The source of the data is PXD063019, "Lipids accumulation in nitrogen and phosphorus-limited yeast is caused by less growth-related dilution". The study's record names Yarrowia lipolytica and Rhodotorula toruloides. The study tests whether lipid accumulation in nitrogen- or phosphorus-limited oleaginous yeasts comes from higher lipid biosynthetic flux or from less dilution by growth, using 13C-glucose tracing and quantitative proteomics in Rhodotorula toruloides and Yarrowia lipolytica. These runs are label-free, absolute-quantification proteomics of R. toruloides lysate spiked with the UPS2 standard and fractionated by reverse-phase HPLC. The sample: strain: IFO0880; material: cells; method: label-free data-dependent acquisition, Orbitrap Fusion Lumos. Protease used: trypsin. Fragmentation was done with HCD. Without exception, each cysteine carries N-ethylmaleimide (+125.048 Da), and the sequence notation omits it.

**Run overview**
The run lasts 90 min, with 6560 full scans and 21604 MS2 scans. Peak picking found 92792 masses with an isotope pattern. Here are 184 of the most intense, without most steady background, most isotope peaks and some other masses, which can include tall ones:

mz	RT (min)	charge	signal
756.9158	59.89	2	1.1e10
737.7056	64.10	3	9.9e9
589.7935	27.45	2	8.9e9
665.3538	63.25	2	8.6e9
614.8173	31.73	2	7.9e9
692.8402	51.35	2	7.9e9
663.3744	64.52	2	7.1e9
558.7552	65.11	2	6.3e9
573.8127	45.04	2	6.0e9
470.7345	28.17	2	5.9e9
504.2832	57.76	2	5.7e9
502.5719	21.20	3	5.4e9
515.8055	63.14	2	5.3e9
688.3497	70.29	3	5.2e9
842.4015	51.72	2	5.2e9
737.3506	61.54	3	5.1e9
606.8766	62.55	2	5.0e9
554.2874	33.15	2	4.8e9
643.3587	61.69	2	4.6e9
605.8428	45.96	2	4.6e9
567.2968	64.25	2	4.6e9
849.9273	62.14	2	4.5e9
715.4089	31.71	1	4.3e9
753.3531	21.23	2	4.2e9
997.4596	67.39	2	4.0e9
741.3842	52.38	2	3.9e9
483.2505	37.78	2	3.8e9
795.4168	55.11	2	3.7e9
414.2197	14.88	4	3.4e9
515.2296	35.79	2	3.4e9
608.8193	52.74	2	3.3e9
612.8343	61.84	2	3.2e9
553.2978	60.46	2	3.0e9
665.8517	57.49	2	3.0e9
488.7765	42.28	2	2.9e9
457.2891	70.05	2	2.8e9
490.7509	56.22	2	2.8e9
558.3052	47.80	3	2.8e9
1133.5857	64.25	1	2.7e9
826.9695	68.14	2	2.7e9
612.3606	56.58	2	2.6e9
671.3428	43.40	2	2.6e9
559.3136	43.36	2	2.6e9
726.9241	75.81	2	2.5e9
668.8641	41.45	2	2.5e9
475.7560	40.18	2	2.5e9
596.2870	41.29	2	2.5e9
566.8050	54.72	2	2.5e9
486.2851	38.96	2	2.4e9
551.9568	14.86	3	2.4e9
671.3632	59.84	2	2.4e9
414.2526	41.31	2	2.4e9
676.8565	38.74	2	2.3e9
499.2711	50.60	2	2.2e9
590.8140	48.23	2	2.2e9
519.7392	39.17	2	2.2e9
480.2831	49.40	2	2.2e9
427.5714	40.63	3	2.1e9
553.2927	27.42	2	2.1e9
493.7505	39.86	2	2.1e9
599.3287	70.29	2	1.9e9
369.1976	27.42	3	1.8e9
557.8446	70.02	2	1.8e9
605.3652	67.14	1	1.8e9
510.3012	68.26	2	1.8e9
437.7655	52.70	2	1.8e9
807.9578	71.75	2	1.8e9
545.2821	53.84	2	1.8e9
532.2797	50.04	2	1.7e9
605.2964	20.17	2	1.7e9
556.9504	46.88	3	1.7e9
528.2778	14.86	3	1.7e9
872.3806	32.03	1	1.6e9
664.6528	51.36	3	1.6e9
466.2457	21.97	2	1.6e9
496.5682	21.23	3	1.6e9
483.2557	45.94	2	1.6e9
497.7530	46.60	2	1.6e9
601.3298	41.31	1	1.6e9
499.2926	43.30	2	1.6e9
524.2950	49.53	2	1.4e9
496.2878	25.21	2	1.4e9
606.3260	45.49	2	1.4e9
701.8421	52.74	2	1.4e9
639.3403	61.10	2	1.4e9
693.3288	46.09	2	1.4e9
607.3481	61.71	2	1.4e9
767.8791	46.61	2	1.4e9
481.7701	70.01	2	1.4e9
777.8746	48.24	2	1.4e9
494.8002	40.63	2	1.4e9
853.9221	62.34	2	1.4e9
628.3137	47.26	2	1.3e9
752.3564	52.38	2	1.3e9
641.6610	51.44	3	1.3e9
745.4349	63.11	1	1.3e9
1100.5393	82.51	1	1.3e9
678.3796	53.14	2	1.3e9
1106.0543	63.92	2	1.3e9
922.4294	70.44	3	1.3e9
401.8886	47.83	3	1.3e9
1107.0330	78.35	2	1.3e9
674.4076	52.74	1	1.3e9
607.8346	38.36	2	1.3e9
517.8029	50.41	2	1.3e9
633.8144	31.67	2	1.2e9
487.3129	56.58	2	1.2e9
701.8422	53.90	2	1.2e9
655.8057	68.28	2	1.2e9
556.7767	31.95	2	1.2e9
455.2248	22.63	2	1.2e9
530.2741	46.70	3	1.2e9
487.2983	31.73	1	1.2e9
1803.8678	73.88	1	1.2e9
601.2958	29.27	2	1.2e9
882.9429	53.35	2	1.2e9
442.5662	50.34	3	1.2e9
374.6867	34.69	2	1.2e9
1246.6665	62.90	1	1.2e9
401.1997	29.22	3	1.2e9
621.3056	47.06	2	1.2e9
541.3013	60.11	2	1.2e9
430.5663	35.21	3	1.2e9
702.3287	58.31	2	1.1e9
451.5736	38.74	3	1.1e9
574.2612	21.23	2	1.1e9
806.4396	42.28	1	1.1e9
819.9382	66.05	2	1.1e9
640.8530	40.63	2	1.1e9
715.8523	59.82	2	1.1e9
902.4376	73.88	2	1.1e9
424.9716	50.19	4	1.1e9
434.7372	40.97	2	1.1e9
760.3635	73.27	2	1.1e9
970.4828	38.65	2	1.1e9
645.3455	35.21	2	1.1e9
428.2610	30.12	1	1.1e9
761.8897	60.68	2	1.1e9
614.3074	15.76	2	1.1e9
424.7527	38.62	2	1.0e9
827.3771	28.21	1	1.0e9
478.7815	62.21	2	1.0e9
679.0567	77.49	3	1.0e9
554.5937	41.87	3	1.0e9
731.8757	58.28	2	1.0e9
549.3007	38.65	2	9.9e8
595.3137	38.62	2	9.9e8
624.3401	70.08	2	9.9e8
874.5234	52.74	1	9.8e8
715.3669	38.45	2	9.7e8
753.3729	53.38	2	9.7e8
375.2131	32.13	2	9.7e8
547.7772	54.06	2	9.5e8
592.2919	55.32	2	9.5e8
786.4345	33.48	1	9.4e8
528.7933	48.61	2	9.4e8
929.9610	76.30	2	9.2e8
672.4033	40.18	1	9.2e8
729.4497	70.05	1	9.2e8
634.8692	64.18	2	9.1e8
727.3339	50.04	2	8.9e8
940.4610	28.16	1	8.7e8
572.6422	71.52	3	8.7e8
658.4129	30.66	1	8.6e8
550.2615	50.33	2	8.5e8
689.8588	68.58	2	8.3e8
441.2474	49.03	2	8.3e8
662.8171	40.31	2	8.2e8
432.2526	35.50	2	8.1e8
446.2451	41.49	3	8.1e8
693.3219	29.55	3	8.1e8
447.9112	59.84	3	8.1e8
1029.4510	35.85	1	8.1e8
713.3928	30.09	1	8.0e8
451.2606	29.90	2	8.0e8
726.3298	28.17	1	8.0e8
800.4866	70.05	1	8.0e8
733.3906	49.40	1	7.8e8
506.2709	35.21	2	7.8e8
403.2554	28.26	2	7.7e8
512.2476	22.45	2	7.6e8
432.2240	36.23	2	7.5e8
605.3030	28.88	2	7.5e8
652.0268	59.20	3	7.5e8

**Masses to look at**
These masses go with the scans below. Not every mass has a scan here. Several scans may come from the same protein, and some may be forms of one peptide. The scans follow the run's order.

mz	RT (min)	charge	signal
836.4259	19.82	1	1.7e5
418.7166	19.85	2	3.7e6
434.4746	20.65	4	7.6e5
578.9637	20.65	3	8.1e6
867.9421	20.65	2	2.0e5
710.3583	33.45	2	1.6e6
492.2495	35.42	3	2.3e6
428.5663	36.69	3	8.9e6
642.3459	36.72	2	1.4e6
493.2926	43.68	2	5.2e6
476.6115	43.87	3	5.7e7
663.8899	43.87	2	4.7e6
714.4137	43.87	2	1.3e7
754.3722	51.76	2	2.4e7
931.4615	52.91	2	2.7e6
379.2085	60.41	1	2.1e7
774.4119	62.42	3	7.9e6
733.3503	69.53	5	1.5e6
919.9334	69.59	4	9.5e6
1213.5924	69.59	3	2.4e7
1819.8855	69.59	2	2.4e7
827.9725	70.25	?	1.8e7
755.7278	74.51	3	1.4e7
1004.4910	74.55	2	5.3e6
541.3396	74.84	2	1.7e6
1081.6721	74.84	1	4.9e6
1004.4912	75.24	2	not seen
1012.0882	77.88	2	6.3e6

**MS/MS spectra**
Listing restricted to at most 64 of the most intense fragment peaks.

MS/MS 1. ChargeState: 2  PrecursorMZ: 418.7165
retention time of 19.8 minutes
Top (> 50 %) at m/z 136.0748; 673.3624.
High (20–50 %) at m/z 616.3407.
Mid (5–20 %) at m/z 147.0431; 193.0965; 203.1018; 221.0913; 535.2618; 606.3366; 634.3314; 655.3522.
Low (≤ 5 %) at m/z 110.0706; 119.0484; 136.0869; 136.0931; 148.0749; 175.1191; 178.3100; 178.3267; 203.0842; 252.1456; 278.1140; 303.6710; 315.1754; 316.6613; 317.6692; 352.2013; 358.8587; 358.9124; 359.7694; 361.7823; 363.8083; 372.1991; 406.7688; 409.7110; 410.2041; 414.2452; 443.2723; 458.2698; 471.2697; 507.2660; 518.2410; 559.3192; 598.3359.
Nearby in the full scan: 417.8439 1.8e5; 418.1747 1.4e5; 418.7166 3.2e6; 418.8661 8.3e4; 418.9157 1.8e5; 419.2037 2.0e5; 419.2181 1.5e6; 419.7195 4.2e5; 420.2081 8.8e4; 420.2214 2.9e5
Best candidate: YGGTRVPS (99%)
Source protein: phosphoserine transaminase (FGENESH: predicted gene_7.280, A0A0K3CE89)
Interpreted peaks: 673.3624: y7, 136.0748: Imm-Y, 616.3407: y6, 203.1018: y2, 221.0913: b2, 193.0965: a2, 634.3314: b6, 535.2618: b5, 606.3366: a6, 655.3522: y7-18, 372.1991: internal-GGTR, 559.3192: y5, 598.3359: y6-18, 458.2698: y4, 317.6692: b6(2+), 410.2041: p-17(2+), 409.7110: p-18(2+), 315.1754: internal-GTR, 518.2410: b5-17, 414.2452: internal-GTRV, 278.1140: b3, 203.0842: b2-18, 507.2660: a5

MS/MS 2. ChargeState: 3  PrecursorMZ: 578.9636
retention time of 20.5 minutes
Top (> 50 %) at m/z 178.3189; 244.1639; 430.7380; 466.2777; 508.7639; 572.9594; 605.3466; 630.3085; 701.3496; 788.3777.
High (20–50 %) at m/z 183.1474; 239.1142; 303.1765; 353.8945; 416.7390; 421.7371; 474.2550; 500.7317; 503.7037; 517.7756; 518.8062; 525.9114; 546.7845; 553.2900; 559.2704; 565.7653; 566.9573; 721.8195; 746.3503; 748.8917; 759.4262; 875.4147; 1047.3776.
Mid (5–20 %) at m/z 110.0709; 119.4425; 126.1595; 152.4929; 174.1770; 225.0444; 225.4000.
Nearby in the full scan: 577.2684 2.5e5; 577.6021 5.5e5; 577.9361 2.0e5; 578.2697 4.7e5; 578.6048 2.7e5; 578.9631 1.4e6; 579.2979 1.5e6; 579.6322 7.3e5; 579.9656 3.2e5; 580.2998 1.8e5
Best candidate: THRPLPGTSSAAADEPK (99%)
Source protein: BY PROTMAP: gi|472583085|gb|EMS20739.1| C6 transcription factor [Rhodosporidium toruloides NP11] gi|647397306|emb|CDR40280.1| RHTO0S05e00562g1_1 [Rhodosporidium toruloides] (FGENESH: predicted gene_6.516, A0A0K3CFI9)
Interpreted peaks: 788.3777: y8, 572.9594: p-18(3+), 605.3466: b5, 630.3085: y6, 244.1639: y2, 701.3496: y7, 508.7639: b10-18(2+), 430.7380: b8(2+), 875.4147: y9, 748.8917: y15(2+), 553.2900: b11(2+), 239.1142: b2, 759.4262: b7, 517.7756: b10(2+), 559.2704: y5, 565.7653: y12(2+), 421.7371: b8-18(2+), 303.1765: b5(2+), 746.3503: b15(2+), 474.2550: b9(2+), 110.0709: Imm-H

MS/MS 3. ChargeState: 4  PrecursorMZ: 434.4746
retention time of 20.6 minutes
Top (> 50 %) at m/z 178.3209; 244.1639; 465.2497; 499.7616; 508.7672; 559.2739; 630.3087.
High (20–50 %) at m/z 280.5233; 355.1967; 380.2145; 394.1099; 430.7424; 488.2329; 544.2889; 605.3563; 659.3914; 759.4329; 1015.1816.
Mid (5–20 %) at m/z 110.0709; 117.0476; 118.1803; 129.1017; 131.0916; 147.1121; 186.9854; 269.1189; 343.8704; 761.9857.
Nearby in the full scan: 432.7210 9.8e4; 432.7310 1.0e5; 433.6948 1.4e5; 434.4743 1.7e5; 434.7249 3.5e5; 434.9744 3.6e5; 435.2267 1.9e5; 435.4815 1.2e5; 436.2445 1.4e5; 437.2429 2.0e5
Same neutral mass as scan 2, in a different charge state and at about the same time. Shared peaks include that scan's b5, b7, b8(2+), y2, y5 and y6.
Best candidate: THRPLPGTSSAAADEPK (99%)
Source protein: BY PROTMAP: gi|472583085|gb|EMS20739.1| C6 transcription factor [Rhodosporidium toruloides NP11] gi|647397306|emb|CDR40280.1| RHTO0S05e00562g1_1 [Rhodosporidium toruloides] (FGENESH: predicted gene_6.516, A0A0K3CFI9)
Interpreted peaks: 508.7672: b10-18(2+), 630.3087: y6, 244.1639: y2, 559.2739: y5, 465.2497: b9-18(2+), 605.3563: b5, 488.2329: y4, 355.1967: y3-18, 430.7424: b8(2+), 544.2889: b11-18(2+), 380.2145: b7(2+), 759.4329: b7, 147.1121: y1, 129.1017: y1-18, 110.0709: Imm-H

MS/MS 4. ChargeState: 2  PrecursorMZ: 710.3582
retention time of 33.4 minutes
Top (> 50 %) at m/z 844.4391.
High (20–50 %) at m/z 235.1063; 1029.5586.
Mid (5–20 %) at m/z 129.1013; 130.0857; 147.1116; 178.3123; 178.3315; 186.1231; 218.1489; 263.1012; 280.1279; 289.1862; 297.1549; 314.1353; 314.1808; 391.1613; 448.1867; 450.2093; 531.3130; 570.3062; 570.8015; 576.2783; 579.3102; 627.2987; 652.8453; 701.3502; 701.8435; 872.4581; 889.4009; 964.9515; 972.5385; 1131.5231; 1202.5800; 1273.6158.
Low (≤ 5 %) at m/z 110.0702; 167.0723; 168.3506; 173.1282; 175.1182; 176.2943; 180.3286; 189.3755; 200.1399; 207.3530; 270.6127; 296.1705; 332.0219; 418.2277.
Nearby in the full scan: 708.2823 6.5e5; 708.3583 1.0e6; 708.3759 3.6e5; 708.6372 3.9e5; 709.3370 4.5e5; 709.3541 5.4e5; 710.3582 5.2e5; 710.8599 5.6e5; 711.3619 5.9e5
Best candidate: DFQGKPTDIEAAK (99%)
Source protein: Uncharacterized protein (AAT19DRAFT_9943, A0A2T0A1D5)
Interpreted peaks: 844.4391: y8, 1029.5586: y10, 235.1063: a2, 129.1013: y1-18, 652.8453: y12(2+), 289.1862: y3, 889.4009: b8, 448.1867: b4, 147.1116: y1, 263.1012: b2, 218.1489: y2, 701.8435: p-17(2+), 391.1613: b3, 579.3102: y11(2+), 1273.6158: b12, 531.3130: y5, 701.3502: p-18(2+), 1131.5231: b10, 576.2783: b5, 972.5385: y9, 1202.5800: b11, 570.8015: y11-17(2+), 570.3062: y11-18(2+), 314.1353: internal-PTD, 186.1231: internal-GK, 130.0857: y1-17, 314.1808: internal-QGK, 627.2987: internal-PTDIEA, 418.2277: y4, 200.1399: y2-18

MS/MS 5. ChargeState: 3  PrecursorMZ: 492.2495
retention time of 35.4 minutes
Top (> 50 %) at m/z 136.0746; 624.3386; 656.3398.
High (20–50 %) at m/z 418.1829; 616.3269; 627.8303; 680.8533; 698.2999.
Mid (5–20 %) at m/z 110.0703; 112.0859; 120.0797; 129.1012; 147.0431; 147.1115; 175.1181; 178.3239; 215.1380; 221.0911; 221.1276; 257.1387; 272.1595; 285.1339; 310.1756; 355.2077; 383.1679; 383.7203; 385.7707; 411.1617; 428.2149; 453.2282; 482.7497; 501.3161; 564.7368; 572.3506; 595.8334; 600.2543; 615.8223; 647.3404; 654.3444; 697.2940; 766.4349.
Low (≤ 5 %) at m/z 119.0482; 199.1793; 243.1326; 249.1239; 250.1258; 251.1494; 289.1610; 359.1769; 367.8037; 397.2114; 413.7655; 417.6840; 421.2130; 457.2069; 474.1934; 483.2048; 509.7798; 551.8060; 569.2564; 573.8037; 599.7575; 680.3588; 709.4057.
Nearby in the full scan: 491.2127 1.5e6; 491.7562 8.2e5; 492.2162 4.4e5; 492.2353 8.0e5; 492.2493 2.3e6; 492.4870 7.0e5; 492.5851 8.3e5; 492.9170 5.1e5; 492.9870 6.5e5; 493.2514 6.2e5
Best candidate: YGGTRVPSM[Oxidation]LSYK (95%)
Source protein: phosphoserine transaminase (FGENESH: predicted gene_7.280, A0A0K3CE89)
Interpreted peaks: 656.3398: y12(2+), 136.0746: Imm-Y, 624.3386: y12-64(2+), 616.3269: b6-18, 627.8303: y11(2+), 595.8334: y11-64(2+), 310.1756: y2, 147.1115: y1, 112.0859: Imm-R-17, 129.1012: y1-18, 647.3404: y12-18(2+), 221.0911: b2, 680.3588: y6-64, 397.2114: y3, 421.2130: y7(2+)

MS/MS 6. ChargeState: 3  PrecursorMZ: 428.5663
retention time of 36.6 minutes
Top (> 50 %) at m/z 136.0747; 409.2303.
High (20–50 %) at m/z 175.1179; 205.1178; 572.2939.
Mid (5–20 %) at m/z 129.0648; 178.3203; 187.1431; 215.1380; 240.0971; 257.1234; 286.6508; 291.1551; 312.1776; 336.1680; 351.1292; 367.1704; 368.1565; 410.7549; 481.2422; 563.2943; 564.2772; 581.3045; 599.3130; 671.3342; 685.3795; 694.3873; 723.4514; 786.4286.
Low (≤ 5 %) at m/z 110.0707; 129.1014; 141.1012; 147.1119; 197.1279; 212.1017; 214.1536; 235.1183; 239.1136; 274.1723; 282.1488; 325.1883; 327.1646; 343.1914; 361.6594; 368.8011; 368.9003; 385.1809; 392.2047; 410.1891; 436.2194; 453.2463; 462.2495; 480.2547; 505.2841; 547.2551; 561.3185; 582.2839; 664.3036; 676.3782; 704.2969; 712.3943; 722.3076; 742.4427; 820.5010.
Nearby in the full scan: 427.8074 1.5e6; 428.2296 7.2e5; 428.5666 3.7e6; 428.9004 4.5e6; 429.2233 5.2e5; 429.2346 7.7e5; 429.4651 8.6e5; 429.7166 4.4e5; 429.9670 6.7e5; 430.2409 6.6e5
Best candidate: QQQITLYPHR (99%)
Source protein: dolichyl-phosphate-mannose--protein mannosyltransferase (FGENESH: predicted gene_1.351, A0A0K3C7N4)
Interpreted peaks: 409.2303: y3, 136.0747: Imm-Y, 572.2939: y4, 205.1178: y3(2+), 175.1179: y1, 685.3795: y5, 581.3045: b5-18, 368.1565: b3-17, 240.0971: b2-17, 694.3873: b6-18, 187.1431: internal-IT-28, 786.4286: y6, 312.1776: y2, 286.6508: y4(2+), 215.1380: internal-IT, 481.2422: b4-17, 257.1234: b2, 367.1704: b3-18, 599.3130: b5, 480.2547: b4-18, 392.2047: y3-17, 197.1279: internal-IT-18, 235.1183: internal-PH, 385.1809: b3, 505.2841: y8-18(2+), 712.3943: b6, 582.2839: b5-17, 239.1136: b2-18, 343.1914: y5(2+), 110.0707: Imm-H

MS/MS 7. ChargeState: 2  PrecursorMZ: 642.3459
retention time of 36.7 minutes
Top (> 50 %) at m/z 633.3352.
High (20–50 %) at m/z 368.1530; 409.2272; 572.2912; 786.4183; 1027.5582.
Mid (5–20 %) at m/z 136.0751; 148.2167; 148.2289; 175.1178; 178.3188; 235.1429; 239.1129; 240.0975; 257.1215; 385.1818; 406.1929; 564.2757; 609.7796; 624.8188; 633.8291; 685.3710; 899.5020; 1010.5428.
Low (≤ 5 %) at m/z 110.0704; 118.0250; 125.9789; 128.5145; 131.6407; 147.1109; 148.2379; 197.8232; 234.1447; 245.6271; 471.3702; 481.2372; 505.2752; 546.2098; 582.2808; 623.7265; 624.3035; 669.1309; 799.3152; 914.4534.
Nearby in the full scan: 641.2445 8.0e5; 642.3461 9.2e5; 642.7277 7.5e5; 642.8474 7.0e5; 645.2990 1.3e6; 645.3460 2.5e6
The same neutral mass as scan 6, at another charge and at about the same time. Recurring here: scan 6's b2, b3, y1, y3, y4, y5 and y6.
Best candidate: QQQITLYPHR (99%)
Source protein: dolichyl-phosphate-mannose--protein mannosyltransferase (FGENESH: predicted gene_1.351, A0A0K3C7N4)
Interpreted peaks: 633.3352: p-18(2+), 786.4183: y6, 1027.5582: y8, 409.2272: y3, 368.1530: b3-17, 572.2912: y4, 899.5020: y7, 633.8291: p-17(2+), 685.3710: y5, 175.1178: y1, 257.1215: b2, 240.0975: b2-17, 239.1129: b2-18, 1010.5428: y8-17, 136.0751: Imm-Y, 385.1818: b3, 582.2808: b5-17, 505.2752: y8-18(2+), 481.2372: b4-17, 110.0704: Imm-H

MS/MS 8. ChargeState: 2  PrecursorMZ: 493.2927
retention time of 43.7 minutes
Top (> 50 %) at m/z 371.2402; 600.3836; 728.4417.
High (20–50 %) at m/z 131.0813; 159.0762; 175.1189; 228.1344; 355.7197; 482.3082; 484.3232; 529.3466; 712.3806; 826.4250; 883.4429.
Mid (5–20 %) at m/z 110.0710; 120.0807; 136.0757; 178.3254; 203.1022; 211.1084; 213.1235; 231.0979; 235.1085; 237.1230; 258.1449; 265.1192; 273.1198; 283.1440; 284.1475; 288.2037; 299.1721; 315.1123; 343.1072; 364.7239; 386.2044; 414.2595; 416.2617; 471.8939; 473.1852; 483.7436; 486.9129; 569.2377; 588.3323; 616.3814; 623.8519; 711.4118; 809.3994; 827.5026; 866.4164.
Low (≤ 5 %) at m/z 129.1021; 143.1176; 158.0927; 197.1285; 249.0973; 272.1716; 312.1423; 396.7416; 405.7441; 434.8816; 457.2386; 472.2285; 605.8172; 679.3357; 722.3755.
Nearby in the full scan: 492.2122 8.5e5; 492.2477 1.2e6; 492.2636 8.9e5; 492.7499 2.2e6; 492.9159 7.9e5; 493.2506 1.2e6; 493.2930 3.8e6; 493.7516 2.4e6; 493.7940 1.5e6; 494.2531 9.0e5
Best candidate: SAVQALQIR (99%)
Source protein: Histone acetyltransferase type B catalytic subunit (FGENESH: predicted gene_7.221, A0A0K3CHL3)
Interpreted peaks: 728.4417: y6, 600.3836: y5, 159.0762: b2, 529.3466: y4, 131.0813: a2, 175.1189: y1, 228.1344: internal-VQ, 827.5026: y7, 258.1449: b3, 414.2595: y7(2+), 416.2617: y3, 711.4118: y6-17, 288.2037: y2, 364.7239: y6(2+), 299.1721: internal-AVQ, 386.2044: b4, 457.2386: b5, 158.0927: y1-17, 405.7441: y7-17(2+)

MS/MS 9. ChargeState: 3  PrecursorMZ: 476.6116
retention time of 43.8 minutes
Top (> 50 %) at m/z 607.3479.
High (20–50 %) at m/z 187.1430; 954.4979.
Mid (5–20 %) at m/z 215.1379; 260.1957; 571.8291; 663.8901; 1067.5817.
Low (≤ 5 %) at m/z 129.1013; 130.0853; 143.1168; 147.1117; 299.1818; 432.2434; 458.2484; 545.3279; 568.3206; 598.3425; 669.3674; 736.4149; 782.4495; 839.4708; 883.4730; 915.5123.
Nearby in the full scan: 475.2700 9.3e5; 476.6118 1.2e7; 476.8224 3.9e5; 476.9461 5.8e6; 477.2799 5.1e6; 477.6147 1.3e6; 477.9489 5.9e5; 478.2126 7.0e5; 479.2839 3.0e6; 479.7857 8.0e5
Best candidate: TLAARPTATIGDLK (99%)
Source protein: Ubiquitin-like domain-containing protein (FGENESH: predicted gene_18.84, A0A0K3CS56)
Interpreted peaks: 607.3479: y12(2+), 187.1430: a2, 260.1957: y2, 663.8901: y13(2+), 571.8291: y11(2+), 215.1379: b2, 147.1117: y1, 129.1013: y1-18, 598.3425: y12-18(2+), 915.5123: y9, 782.4495: b8, 432.2434: y4, 130.0853: y1-17, 299.1818: internal-AAR, 545.3279: y5

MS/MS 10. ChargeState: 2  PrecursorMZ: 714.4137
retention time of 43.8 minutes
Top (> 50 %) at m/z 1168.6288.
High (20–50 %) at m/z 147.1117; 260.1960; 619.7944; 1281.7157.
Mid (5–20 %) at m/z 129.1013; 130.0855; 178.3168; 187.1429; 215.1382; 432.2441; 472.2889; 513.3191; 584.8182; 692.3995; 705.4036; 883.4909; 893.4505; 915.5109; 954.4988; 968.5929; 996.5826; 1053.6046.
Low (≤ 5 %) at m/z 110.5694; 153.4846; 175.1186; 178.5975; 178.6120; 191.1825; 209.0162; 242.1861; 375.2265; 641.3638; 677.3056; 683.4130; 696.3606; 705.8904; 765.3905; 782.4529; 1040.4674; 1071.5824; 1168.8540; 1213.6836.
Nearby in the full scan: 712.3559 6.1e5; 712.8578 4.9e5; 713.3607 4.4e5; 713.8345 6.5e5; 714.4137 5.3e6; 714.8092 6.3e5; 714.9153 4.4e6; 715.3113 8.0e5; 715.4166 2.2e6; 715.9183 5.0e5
Same neutral mass as scan 9, at another charge and at about the same time. Shared peaks include scan 9's b2, b8, y1, y2, y4 and y9.
Best candidate: TLAARPTATIGDLK (99%)
Source protein: Ubiquitin-like domain-containing protein (FGENESH: predicted gene_18.84, A0A0K3CS56)
Interpreted peaks: 1168.6288: b12, 260.1960: y2, 1281.7157: b13, 147.1117: y1, 996.5826: b10, 883.4909: b9, 187.1429: a2, 915.5109: y9, 705.4036: p-18(2+), 129.1013: y1-18, 432.2441: y4, 584.8182: b12(2+), 968.5929: a10, 513.3191: b5, 130.0855: y1-17, 215.1382: b2, 1053.6046: b11, 1213.6836: y12, 375.2265: y3, 242.1861: y2-18, 782.4529: b8, 705.8904: p-17(2+), 641.3638: b13(2+)

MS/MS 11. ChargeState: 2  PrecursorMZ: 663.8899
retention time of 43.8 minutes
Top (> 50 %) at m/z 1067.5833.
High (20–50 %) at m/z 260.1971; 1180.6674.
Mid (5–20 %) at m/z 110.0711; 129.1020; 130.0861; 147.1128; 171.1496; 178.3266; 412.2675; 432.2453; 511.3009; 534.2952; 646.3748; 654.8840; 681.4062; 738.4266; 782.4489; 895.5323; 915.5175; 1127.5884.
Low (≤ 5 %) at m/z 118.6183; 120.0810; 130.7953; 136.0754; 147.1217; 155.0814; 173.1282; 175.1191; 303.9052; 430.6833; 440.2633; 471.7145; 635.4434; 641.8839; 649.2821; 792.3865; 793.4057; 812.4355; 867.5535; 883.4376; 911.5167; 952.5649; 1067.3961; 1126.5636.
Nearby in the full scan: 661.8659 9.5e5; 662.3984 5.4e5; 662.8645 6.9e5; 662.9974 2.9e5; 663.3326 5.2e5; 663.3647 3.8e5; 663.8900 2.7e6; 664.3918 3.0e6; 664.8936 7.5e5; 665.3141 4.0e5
Relative to scan 10, this peptide measures about 101.05 Da lighter. The two peak together, so the shorter may have broken off the longer in the ion source. The peaks in common include that scan's y1, y2, y4 and y9. Shifted by that mass: that scan's b5 to 412.2675 (b4 here), b8 to 681.4062 (b7 here), b9 to 782.4489 (b8 here), b10 to 895.5323 (b9 here), b11 to 952.5649 (b10 here).
Best candidate: LAARPTATIGDLK (99%)
Source protein: Ubiquitin-like domain-containing protein (FGENESH: predicted gene_18.84, A0A0K3CS56)
Interpreted peaks: 1067.5833: b11, 260.1971: y2, 1180.6674: b12, 147.1128: y1, 654.8840: p-18(2+), 129.1020: y1-18, 915.5175: y9, 130.0861: y1-17, 534.2952: b11(2+), 895.5323: b9, 782.4489: b8, 432.2453: y4, 412.2675: b4, 681.4062: b7, 646.3748: y6, 952.5649: b10

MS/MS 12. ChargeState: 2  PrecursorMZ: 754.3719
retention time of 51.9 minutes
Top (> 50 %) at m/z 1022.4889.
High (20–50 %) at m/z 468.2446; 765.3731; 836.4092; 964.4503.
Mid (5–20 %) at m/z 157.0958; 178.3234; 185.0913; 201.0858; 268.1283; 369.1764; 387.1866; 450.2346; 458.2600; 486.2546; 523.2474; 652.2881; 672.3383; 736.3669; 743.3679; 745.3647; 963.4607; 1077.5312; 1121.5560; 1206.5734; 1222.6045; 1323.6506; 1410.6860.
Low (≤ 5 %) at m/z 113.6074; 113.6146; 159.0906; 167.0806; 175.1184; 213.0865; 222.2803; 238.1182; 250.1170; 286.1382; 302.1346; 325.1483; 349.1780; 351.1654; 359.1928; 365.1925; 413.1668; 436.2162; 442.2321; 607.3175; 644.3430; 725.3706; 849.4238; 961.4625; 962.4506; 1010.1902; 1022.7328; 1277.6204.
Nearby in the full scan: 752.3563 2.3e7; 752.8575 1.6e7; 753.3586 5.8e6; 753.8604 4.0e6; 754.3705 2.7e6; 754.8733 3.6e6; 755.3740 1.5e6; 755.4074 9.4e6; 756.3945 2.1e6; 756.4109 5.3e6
Best candidate: PSTTVWAIESSSSR (99%)
Source protein: BZIP domain-containing protein (FGENESH: predicted gene_5.307, A0A0K3CI61)
Interpreted peaks: 1022.4889: y9, 836.4092: y8, 765.3731: y7, 468.2446: b5-18, 1121.5560: y10, 652.2881: y6, 369.1764: b4-18, 486.2546: b5, 1323.6506: y12, 387.1866: b4, 268.1283: b3-18, 1222.6045: y11, 523.2474: y5, 185.0913: b2, 1410.6860: y13, 458.2600: a5, 743.3679: b7, 745.3647: p-18(2+), 672.3383: b6, 157.0958: a2, 286.1382: b3, 644.3430: a6, 175.1184: y1, 436.2162: y4, 167.0806: b2-18, 349.1780: y3, 159.0906: Imm-W, 359.1928: a4

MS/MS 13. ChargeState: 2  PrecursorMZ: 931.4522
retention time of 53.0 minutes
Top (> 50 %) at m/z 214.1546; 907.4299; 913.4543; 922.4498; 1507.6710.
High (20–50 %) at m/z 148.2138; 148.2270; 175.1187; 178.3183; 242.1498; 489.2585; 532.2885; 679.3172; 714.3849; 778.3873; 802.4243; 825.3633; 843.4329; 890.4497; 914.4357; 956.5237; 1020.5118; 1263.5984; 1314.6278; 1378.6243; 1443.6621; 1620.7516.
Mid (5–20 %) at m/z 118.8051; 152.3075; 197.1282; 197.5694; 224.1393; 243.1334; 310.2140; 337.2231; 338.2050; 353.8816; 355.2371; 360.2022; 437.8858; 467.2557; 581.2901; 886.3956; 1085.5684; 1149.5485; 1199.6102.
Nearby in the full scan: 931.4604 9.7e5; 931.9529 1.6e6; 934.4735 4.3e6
Best candidate: QIIEDNELEVM[Oxidation]ATNAR (99%)
Source protein: NAD dependent oxidoreductase (Rt10032_c08g3437, A0A511KGB8)
Interpreted peaks: 922.4498: p-18(2+), 907.4299: y8, 1507.6710: y13, 214.1546: a2, 242.1498: b2, 679.3172: y6, 825.3633: b7-17, 1620.7516: y14, 778.3873: y7, 1378.6243: y12, 1020.5118: y9, 1263.5984: y11, 175.1187: y1, 1443.6621: y13-64, 714.3849: y7-64, 843.4329: y8-64, 532.2885: y5, 1314.6278: y12-64, 581.2901: b5-18, 355.2371: b3, 337.2231: b3-18, 1149.5485: y10, 243.1334: internal-IE, 224.1393: b2-18, 360.2022: y3, 338.2050: b3-17

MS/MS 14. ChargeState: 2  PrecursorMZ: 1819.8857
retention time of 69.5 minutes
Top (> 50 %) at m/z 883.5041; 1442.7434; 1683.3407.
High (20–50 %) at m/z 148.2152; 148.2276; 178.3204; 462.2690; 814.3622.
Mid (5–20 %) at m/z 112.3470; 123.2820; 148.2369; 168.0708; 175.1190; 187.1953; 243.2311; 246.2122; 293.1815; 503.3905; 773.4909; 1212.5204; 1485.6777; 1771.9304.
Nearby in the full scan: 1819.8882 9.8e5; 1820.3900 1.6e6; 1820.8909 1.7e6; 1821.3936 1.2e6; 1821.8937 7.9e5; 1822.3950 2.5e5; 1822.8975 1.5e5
Best candidate: TTAPPAASTSSDPSDVPALTLSEPSSSSNPPQVSLSR (60%) or something else (40%)
Source protein: Ubiquitin-like domain-containing protein (FGENESH: predicted gene_18.84, A0A0K3CS56), if the peptide is right
Interpreted peaks: 883.5041: y8, 1683.3407: y34(2+), 1442.7434: y14, 462.2690: y4, 1485.6777: b16, 175.1190: y1

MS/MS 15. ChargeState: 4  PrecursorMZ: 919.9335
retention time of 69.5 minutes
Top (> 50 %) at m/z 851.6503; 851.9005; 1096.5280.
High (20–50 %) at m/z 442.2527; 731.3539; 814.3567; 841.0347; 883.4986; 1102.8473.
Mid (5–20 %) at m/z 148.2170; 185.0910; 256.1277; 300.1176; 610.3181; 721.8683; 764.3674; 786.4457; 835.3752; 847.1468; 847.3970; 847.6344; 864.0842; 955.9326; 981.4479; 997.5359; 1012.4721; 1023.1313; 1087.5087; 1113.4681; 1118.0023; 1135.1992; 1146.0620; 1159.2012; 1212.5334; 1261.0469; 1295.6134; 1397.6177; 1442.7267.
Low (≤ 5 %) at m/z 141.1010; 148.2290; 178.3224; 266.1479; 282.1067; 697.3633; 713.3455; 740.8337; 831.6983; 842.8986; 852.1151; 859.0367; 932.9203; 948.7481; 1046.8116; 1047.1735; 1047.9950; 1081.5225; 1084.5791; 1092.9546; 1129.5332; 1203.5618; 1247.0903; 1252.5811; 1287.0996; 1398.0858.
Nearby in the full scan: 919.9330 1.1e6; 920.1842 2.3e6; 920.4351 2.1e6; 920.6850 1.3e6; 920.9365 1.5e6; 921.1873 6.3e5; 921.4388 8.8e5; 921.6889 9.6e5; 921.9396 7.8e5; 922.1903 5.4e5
Best candidate: TTAPPAASTSSDPSDVPALTLSEPSSSSNPPQVSLSR + a calcium ion in place of two protons (+37.947 Da) (site open) (40%) or something else (60%)
Source protein: Ubiquitin-like domain-containing protein (FGENESH: predicted gene_18.84, A0A0K3CS56), if the peptide is right
Interpreted peaks: 851.9005: y34(4+) isotope, 851.6503: y34(4+), 1096.5280: y21(2+), 442.2527: y8(2+), 883.4986: y8, 786.4457: y7, 1295.6134: y25(2+), 256.1277: b3-18, 1087.5087: b12, 185.0910: b2-18, 1442.7267: y14, 997.5359: y9, 721.8683: y14(2+), 610.3181: b7, 955.9326: y18(2+), 300.1176: internal-SDP, 1146.0620: y22(2+), 1012.4721: y19(2+), 266.1479: internal-APP, 1084.5791: y10, 1287.0996: y25-17(2+), 1047.9950: y20(2+), 1203.5618: y23(2+), 282.1067: internal-SDP-18, 1247.0903: y24(2+), 697.3633: b8, 713.3455: y14-17(2+)

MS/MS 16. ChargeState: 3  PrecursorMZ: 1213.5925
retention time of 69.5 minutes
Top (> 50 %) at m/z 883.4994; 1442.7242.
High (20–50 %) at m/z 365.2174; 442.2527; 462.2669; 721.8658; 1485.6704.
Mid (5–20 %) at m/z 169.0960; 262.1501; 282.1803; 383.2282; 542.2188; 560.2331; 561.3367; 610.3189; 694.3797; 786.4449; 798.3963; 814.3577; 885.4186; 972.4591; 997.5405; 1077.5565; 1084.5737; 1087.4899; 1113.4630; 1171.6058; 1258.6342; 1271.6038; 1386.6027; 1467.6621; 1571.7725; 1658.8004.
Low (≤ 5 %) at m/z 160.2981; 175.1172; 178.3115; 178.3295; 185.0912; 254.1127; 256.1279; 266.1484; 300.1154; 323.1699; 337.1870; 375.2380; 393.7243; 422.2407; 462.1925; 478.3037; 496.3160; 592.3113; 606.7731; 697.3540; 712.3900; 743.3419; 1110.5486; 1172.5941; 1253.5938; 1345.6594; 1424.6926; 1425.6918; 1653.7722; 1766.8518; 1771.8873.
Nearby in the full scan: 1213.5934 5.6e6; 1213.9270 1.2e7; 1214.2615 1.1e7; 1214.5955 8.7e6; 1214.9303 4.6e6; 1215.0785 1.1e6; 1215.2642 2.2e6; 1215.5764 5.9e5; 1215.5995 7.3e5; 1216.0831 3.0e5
Best candidate: TTAPPAASTSSDPSDVPALTLSEPSSSSNPPQVSLSR (99%)
Source protein: Ubiquitin-like domain-containing protein (FGENESH: predicted gene_18.84, A0A0K3CS56)
Interpreted peaks: 883.4994: y8, 1442.7242: y14, 1485.6704: b16, 442.2527: y8(2+), 721.8658: y14(2+), 462.2669: y4, 1658.8004: y16, 1087.4899: b12, 997.5405: y9, 1084.5737: y10, 786.4449: y7, 610.3189: b7, 1077.5565: y21(2+), 1467.6621: b16-18, 1171.6058: y11, 262.1501: y2, 561.3367: y5, 560.2331: internal-PSSSSN, 169.0960: internal-AP, 1258.6342: y12, 383.2282: internal-PALT, 1386.6027: b15, 282.1803: internal-PAL, 1571.7725: y15, 972.4591: b11, 798.3963: b9, 885.4186: b10, 1425.6918: y14-17, 175.1172: y1, 393.7243: y7(2+), 256.1279: b3-18, 337.1870: internal-APPA, 266.1484: internal-APP, 1424.6926: y14-18, 592.3113: b7-18, 375.2380: y3, 1771.8873: y17, 1766.8518: b19, 697.3540: b8, 1345.6594: y13, 323.1699: internal-PPQ, 185.0912: b2-18, 496.3160: internal-PALTL, 422.2407: internal-PPQV, 1653.7722: b18

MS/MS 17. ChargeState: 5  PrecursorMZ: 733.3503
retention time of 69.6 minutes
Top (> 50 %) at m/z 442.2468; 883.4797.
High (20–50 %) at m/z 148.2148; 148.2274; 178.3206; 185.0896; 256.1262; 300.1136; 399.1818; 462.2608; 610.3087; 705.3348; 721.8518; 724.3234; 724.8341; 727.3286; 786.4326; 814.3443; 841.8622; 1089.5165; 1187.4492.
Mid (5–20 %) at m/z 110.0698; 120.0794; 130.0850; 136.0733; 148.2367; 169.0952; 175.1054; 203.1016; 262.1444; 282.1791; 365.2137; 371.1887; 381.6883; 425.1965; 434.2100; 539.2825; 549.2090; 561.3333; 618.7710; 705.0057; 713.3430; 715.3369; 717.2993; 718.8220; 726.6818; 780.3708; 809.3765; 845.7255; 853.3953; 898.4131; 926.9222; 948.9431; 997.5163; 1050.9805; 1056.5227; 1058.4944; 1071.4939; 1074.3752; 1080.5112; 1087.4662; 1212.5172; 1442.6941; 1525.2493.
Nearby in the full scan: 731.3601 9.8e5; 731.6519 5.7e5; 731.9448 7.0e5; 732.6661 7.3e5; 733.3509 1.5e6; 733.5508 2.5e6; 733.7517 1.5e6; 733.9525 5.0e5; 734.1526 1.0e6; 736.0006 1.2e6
Best candidate: TTAPPAASTSSDPSDVPALTLSEPSSSSNPPQVSLSR with an aluminium ion in place of three protons (+23.958 Da) (unlocalised) (40%) or something else (60%)
Source protein: Ubiquitin-like domain-containing protein (FGENESH: predicted gene_18.84, A0A0K3CS56), if the peptide is right
Interpreted peaks: 883.4797: y8, 442.2468: y8(2+), 721.8518: y14(2+), 1089.5165: y21(2+), 786.4326: y7, 610.3087: b7, 256.1262: b3-18, 185.0896: b2-18, 462.2608: y4, 841.8622: y16(2+), 399.1818: internal-PSDV, 300.1136: internal-SDP, 539.2825: b6, 203.1016: b2, 371.1887: b4, 561.3333: y5, 898.4131: y17(2+), 1080.5112: y21-18(2+), 282.1791: internal-PAL, 1087.4662: b12, 948.9431: y18(2+), 1442.6941: y14, 997.5163: y9, 175.1054: a2, 262.1444: y2, 713.3430: y14-17(2+), 780.3708: b9-18

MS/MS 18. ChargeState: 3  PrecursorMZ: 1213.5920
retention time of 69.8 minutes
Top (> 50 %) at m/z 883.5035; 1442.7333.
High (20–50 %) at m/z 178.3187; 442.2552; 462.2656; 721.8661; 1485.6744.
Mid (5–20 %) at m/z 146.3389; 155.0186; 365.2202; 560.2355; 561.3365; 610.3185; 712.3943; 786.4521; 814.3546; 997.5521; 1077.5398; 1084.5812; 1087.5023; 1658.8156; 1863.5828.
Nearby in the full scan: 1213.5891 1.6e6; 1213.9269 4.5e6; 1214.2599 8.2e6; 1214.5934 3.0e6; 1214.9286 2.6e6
Same precursor as scan 16 and at about the same time. Shared peaks include scan 16's y7, y8, y8(2+), y9, y10, y14, y14(2+) and y16.
Best candidate: TTAPPAASTSSDPSDVPALTLSEPSSSSNPPQVSLSR (90%)
Source protein: Ubiquitin-like domain-containing protein (FGENESH: predicted gene_18.84, A0A0K3CS56)
Interpreted peaks: 883.5035: y8, 1442.7333: y14, 1485.6744: b16, 442.2552: y8(2+), 721.8661: y14(2+), 462.2656: y4, 786.4521: y7, 997.5521: y9, 1658.8156: y16, 1087.5023: b12, 560.2355: internal-PSSSSN, 561.3365: y5, 610.3185: b7, 1084.5812: y10

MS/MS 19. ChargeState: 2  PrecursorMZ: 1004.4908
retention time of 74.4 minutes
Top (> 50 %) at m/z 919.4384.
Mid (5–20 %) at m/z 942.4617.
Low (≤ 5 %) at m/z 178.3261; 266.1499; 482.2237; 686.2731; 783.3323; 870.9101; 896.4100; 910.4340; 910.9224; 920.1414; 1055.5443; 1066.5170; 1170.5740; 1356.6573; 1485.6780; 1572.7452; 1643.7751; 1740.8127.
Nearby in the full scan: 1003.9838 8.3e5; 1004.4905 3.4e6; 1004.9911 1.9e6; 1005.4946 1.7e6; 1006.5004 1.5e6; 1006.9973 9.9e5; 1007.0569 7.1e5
Best candidate: GIPPASEWDIPQLEENGR (99%)
Source protein: phosphoserine transaminase (FGENESH: predicted gene_7.280, A0A0K3CE89)
Interpreted peaks: 919.4384: y16(2+), 942.4617: y8, 1055.5443: y9, 1170.5740: y10, 1356.6573: y11, 1066.5170: b10, 910.4340: y16-18(2+), 1740.8127: y15, 482.2237: internal-PPASE, 910.9224: y16-17(2+), 266.1499: internal-PPA, 686.2731: internal-PASEWD, 870.9101: y15(2+), 1643.7751: y14

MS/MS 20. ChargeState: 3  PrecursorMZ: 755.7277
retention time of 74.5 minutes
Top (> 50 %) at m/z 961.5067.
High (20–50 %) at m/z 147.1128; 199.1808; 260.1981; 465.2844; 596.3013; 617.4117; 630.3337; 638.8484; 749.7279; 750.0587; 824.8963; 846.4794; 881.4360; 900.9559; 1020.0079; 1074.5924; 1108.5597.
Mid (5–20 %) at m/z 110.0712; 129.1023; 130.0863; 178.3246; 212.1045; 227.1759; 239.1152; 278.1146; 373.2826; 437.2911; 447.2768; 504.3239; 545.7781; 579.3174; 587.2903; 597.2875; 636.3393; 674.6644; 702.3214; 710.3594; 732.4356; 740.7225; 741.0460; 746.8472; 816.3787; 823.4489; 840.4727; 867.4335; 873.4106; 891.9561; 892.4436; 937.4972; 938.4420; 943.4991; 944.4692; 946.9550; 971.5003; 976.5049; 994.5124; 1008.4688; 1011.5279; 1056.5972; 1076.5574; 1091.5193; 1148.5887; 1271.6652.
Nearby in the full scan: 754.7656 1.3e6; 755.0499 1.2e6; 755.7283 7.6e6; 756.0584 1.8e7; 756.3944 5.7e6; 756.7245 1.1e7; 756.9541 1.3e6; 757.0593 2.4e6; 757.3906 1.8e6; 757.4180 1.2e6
Best candidate: no peptide assigned

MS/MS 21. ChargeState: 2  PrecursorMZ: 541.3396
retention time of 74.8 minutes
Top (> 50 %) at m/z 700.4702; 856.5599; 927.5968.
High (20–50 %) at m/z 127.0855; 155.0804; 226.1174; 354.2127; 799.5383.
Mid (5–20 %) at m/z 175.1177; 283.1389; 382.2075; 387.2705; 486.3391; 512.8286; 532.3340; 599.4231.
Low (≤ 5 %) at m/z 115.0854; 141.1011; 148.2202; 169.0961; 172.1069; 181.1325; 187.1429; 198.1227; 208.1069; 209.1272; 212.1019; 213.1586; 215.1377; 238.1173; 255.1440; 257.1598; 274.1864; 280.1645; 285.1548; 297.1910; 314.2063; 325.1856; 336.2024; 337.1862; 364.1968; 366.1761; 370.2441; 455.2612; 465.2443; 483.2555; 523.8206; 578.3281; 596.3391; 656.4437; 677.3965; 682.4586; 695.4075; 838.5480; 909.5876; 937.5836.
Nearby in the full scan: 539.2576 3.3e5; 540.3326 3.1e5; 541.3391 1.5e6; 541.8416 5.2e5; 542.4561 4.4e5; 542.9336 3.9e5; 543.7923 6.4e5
Best candidate: GPAGVTLVIVR (99%)
Source protein: phosphoserine transaminase (FGENESH: predicted gene_7.280, A0A0K3CE89)
Interpreted peaks: 700.4702: y6, 856.5599: y8, 927.5968: y9, 354.2127: a5, 155.0804: b2, 127.0855: a2, 799.5383: y7, 226.1174: b3, 599.4231: y5, 382.2075: b5, 486.3391: y4, 283.1389: b4, 512.8286: y10(2+), 387.2705: y3, 175.1177: y1, 532.3340: p-18(2+), 255.1440: a4, 274.1864: y2, 208.1069: b3-18, 364.1968: b5-18, 483.2555: b6, 169.0961: internal-PA, 465.2443: b6-18, 198.1227: a3, 141.1011: internal-PA-28, 596.3391: b7, 578.3281: b7-18, 325.1856: internal-PAGV, 257.1598: y2-17, 695.4075: b8, 314.2063: internal-VTL, 370.2441: y3-17, 909.5876: y9-18, 215.1377: internal-TL, 838.5480: y8-18, 455.2612: a6, 213.1586: internal-LV, 682.4586: y6-18, 187.1429: internal-TL-28, 677.3965: b8-18

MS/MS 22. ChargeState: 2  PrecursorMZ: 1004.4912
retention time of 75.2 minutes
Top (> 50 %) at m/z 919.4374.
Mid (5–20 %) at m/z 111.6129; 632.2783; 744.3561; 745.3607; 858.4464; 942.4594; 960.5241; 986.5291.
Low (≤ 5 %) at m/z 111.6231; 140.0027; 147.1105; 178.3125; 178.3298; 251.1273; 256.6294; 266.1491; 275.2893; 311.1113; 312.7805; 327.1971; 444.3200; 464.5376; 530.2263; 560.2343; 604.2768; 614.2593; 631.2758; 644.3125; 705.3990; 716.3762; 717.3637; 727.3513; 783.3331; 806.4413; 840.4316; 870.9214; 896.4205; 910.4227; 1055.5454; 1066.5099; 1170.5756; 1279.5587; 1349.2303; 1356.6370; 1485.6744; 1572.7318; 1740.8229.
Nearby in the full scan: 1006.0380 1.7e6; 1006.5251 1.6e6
Same precursor as scan 19. Shared peaks include that scan's b10, y8, y9, y10, y11, y15, y15(2+) and y16(2+).
Best candidate: GIPPASEWDIPQLEENGR (99%)
Source protein: phosphoserine transaminase (FGENESH: predicted gene_7.280, A0A0K3CE89)
Interpreted peaks: 919.4374: y16(2+), 942.4594: y8, 1055.5454: y9, 1356.6370: y11, 1066.5099: b10, 717.3637: y6, 1740.8229: y15, 870.9214: y15(2+), 604.2768: y5, 910.4227: y16-18(2+), 1485.6744: y12, 1170.5756: y10, 1572.7318: y13, 266.1491: internal-PPA

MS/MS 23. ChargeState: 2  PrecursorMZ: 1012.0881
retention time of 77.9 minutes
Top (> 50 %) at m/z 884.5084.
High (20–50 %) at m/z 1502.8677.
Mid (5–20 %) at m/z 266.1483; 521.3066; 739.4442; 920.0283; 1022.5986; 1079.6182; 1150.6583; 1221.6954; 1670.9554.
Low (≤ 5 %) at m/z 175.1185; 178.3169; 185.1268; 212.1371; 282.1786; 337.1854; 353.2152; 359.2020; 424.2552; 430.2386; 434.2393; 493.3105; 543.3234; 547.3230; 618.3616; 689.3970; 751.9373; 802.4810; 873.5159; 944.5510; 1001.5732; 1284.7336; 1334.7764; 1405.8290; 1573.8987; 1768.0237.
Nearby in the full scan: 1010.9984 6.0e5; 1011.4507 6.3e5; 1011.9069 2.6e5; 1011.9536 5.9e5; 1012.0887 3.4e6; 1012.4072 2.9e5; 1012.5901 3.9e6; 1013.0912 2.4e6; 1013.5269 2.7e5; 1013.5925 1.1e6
Best candidate: LAAPPAPALAAGPSVPVLAPSR (99%)
Source protein: BZIP domain-containing protein (FGENESH: predicted gene_5.307, A0A0K3CI61)
Interpreted peaks: 884.5084: y19(2+), 1502.8677: y16, 1079.6182: y11, 920.0283: y20(2+), 1150.6583: y12, 1221.6954: y13, 521.3066: b6, 1670.9554: y18, 266.1483: internal-APP, 739.4442: y7, 1022.5986: y10, 359.2020: y3, 1334.7764: y14, 751.9373: y16(2+), 689.3970: b8, 430.2386: y4, 337.1854: internal-AAPP, 802.4810: b9, 618.3616: b7, 873.5159: b10, 185.1268: b2, 1284.7336: b15, 282.1786: internal-PAL, 547.3230: internal-PPAPAL, 1573.8987: y17, 424.2552: internal-PALAA, 353.2152: b4, 1001.5732: b12, 1768.0237: y19, 944.5510: b11, 434.2393: internal-PPAPA, 493.3105: a6, 1405.8290: y15, 543.3234: y5, 175.1185: y1

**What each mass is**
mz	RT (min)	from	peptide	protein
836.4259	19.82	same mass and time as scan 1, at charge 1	YGGTRVPS	phosphoserine transaminase (A0A0K3CE89)
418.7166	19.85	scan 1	YGGTRVPS	phosphoserine transaminase (A0A0K3CE89)
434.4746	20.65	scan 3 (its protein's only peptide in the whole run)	THRPLPGTSSAAADEPK	BY PROTMAP: gi|472583085|gb|EMS20739.1| C6 transcription factor [Rhodosporidium toruloides NP11] gi|647397306|emb|CDR40280.1| RHTO0S05e00562g1_1 [Rhodosporidium toruloides] (A0A0K3CFI9) (rests on one peptide)
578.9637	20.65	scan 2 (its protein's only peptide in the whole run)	THRPLPGTSSAAADEPK	BY PROTMAP: gi|472583085|gb|EMS20739.1| C6 transcription factor [Rhodosporidium toruloides NP11] gi|647397306|emb|CDR40280.1| RHTO0S05e00562g1_1 [Rhodosporidium toruloides] (A0A0K3CFI9) (rests on one peptide)
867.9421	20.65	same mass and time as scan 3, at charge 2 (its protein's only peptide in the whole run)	THRPLPGTSSAAADEPK	BY PROTMAP: gi|472583085|gb|EMS20739.1| C6 transcription factor [Rhodosporidium toruloides NP11] gi|647397306|emb|CDR40280.1| RHTO0S05e00562g1_1 [Rhodosporidium toruloides] (A0A0K3CFI9) (rests on one peptide)
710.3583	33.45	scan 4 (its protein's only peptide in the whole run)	DFQGKPTDIEAAK	Uncharacterized protein (A0A2T0A1D5) (rests on one peptide)
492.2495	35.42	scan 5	YGGTRVPSM[Oxidation]LSYK	phosphoserine transaminase (A0A0K3CE89)
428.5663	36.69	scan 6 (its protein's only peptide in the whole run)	QQQITLYPHR	dolichyl-phosphate-mannose--protein mannosyltransferase (A0A0K3C7N4) (rests on one peptide)
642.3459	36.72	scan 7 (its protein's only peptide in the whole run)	QQQITLYPHR	dolichyl-phosphate-mannose--protein mannosyltransferase (A0A0K3C7N4) (rests on one peptide)
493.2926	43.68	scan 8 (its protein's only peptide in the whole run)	SAVQALQIR	Histone acetyltransferase type B catalytic subunit (A0A0K3CHL3) (rests on one peptide)
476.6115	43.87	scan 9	TLAARPTATIGDLK	Ubiquitin-like domain-containing protein (A0A0K3CS56)
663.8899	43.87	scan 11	LAARPTATIGDLK	Ubiquitin-like domain-containing protein (A0A0K3CS56)
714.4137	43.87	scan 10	TLAARPTATIGDLK	Ubiquitin-like domain-containing protein (A0A0K3CS56)
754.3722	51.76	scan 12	PSTTVWAIESSSSR	BZIP domain-containing protein (A0A0K3CI61)
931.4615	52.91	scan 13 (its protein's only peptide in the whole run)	QIIEDNELEVM[Oxidation]ATNAR	NAD dependent oxidoreductase (A0A511KGB8) (rests on one peptide)
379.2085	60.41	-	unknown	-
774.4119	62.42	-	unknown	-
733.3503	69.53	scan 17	TTAPPAASTSSDPSDVPALTLSEPSSSSNPPQVSLSR with an aluminium ion in place of three protons (+23.958 Da); the site is not settled (only a guess)	Ubiquitin-like domain-containing protein (A0A0K3CS56), if the peptide is right
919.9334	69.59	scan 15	TTAPPAASTSSDPSDVPALTLSEPSSSSNPPQVSLSR, carrying a calcium ion in place of two protons (+37.947 Da) at an undetermined site (only a guess)	Ubiquitin-like domain-containing protein (A0A0K3CS56), if the peptide is right
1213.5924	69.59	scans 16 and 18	TTAPPAASTSSDPSDVPALTLSEPSSSSNPPQVSLSR	Ubiquitin-like domain-containing protein (A0A0K3CS56)
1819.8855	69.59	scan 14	TTAPPAASTSSDPSDVPALTLSEPSSSSNPPQVSLSR (uncertain)	Ubiquitin-like domain-containing protein (A0A0K3CS56), if the peptide is right
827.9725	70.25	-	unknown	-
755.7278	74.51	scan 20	unknown	-
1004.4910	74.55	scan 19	GIPPASEWDIPQLEENGR	phosphoserine transaminase (A0A0K3CE89)
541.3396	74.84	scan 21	GPAGVTLVIVR	phosphoserine transaminase (A0A0K3CE89)
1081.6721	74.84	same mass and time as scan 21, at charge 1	GPAGVTLVIVR	phosphoserine transaminase (A0A0K3CE89)
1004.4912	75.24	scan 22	GIPPASEWDIPQLEENGR	phosphoserine transaminase (A0A0K3CE89)
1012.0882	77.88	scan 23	LAAPPAPALAAGPSVPVLAPSR	BZIP domain-containing protein (A0A0K3CI61)

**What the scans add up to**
- Scans 1, 5, 19, 21 and 22: 4 peptides of phosphoserine transaminase (FGENESH: predicted gene_7.280, A0A0K3CE89). These scans cover residues 155-172, 240-250 and 263-275 of its 420 residues.
- Scans 9, 10, 11, 16 and 18: 3 peptides of Ubiquitin-like domain-containing protein (FGENESH: predicted gene_18.84, A0A0K3CS56). These scans cover residues 88-101 and 150-186 of its 273 residues. Scans 14, 15 and 17 may belong here too.
- Scans 12 and 23: 2 peptides of BZIP domain-containing protein (FGENESH: predicted gene_5.307, A0A0K3CI61). These scans cover residues 5-26 and 312-325 of its 550 residues.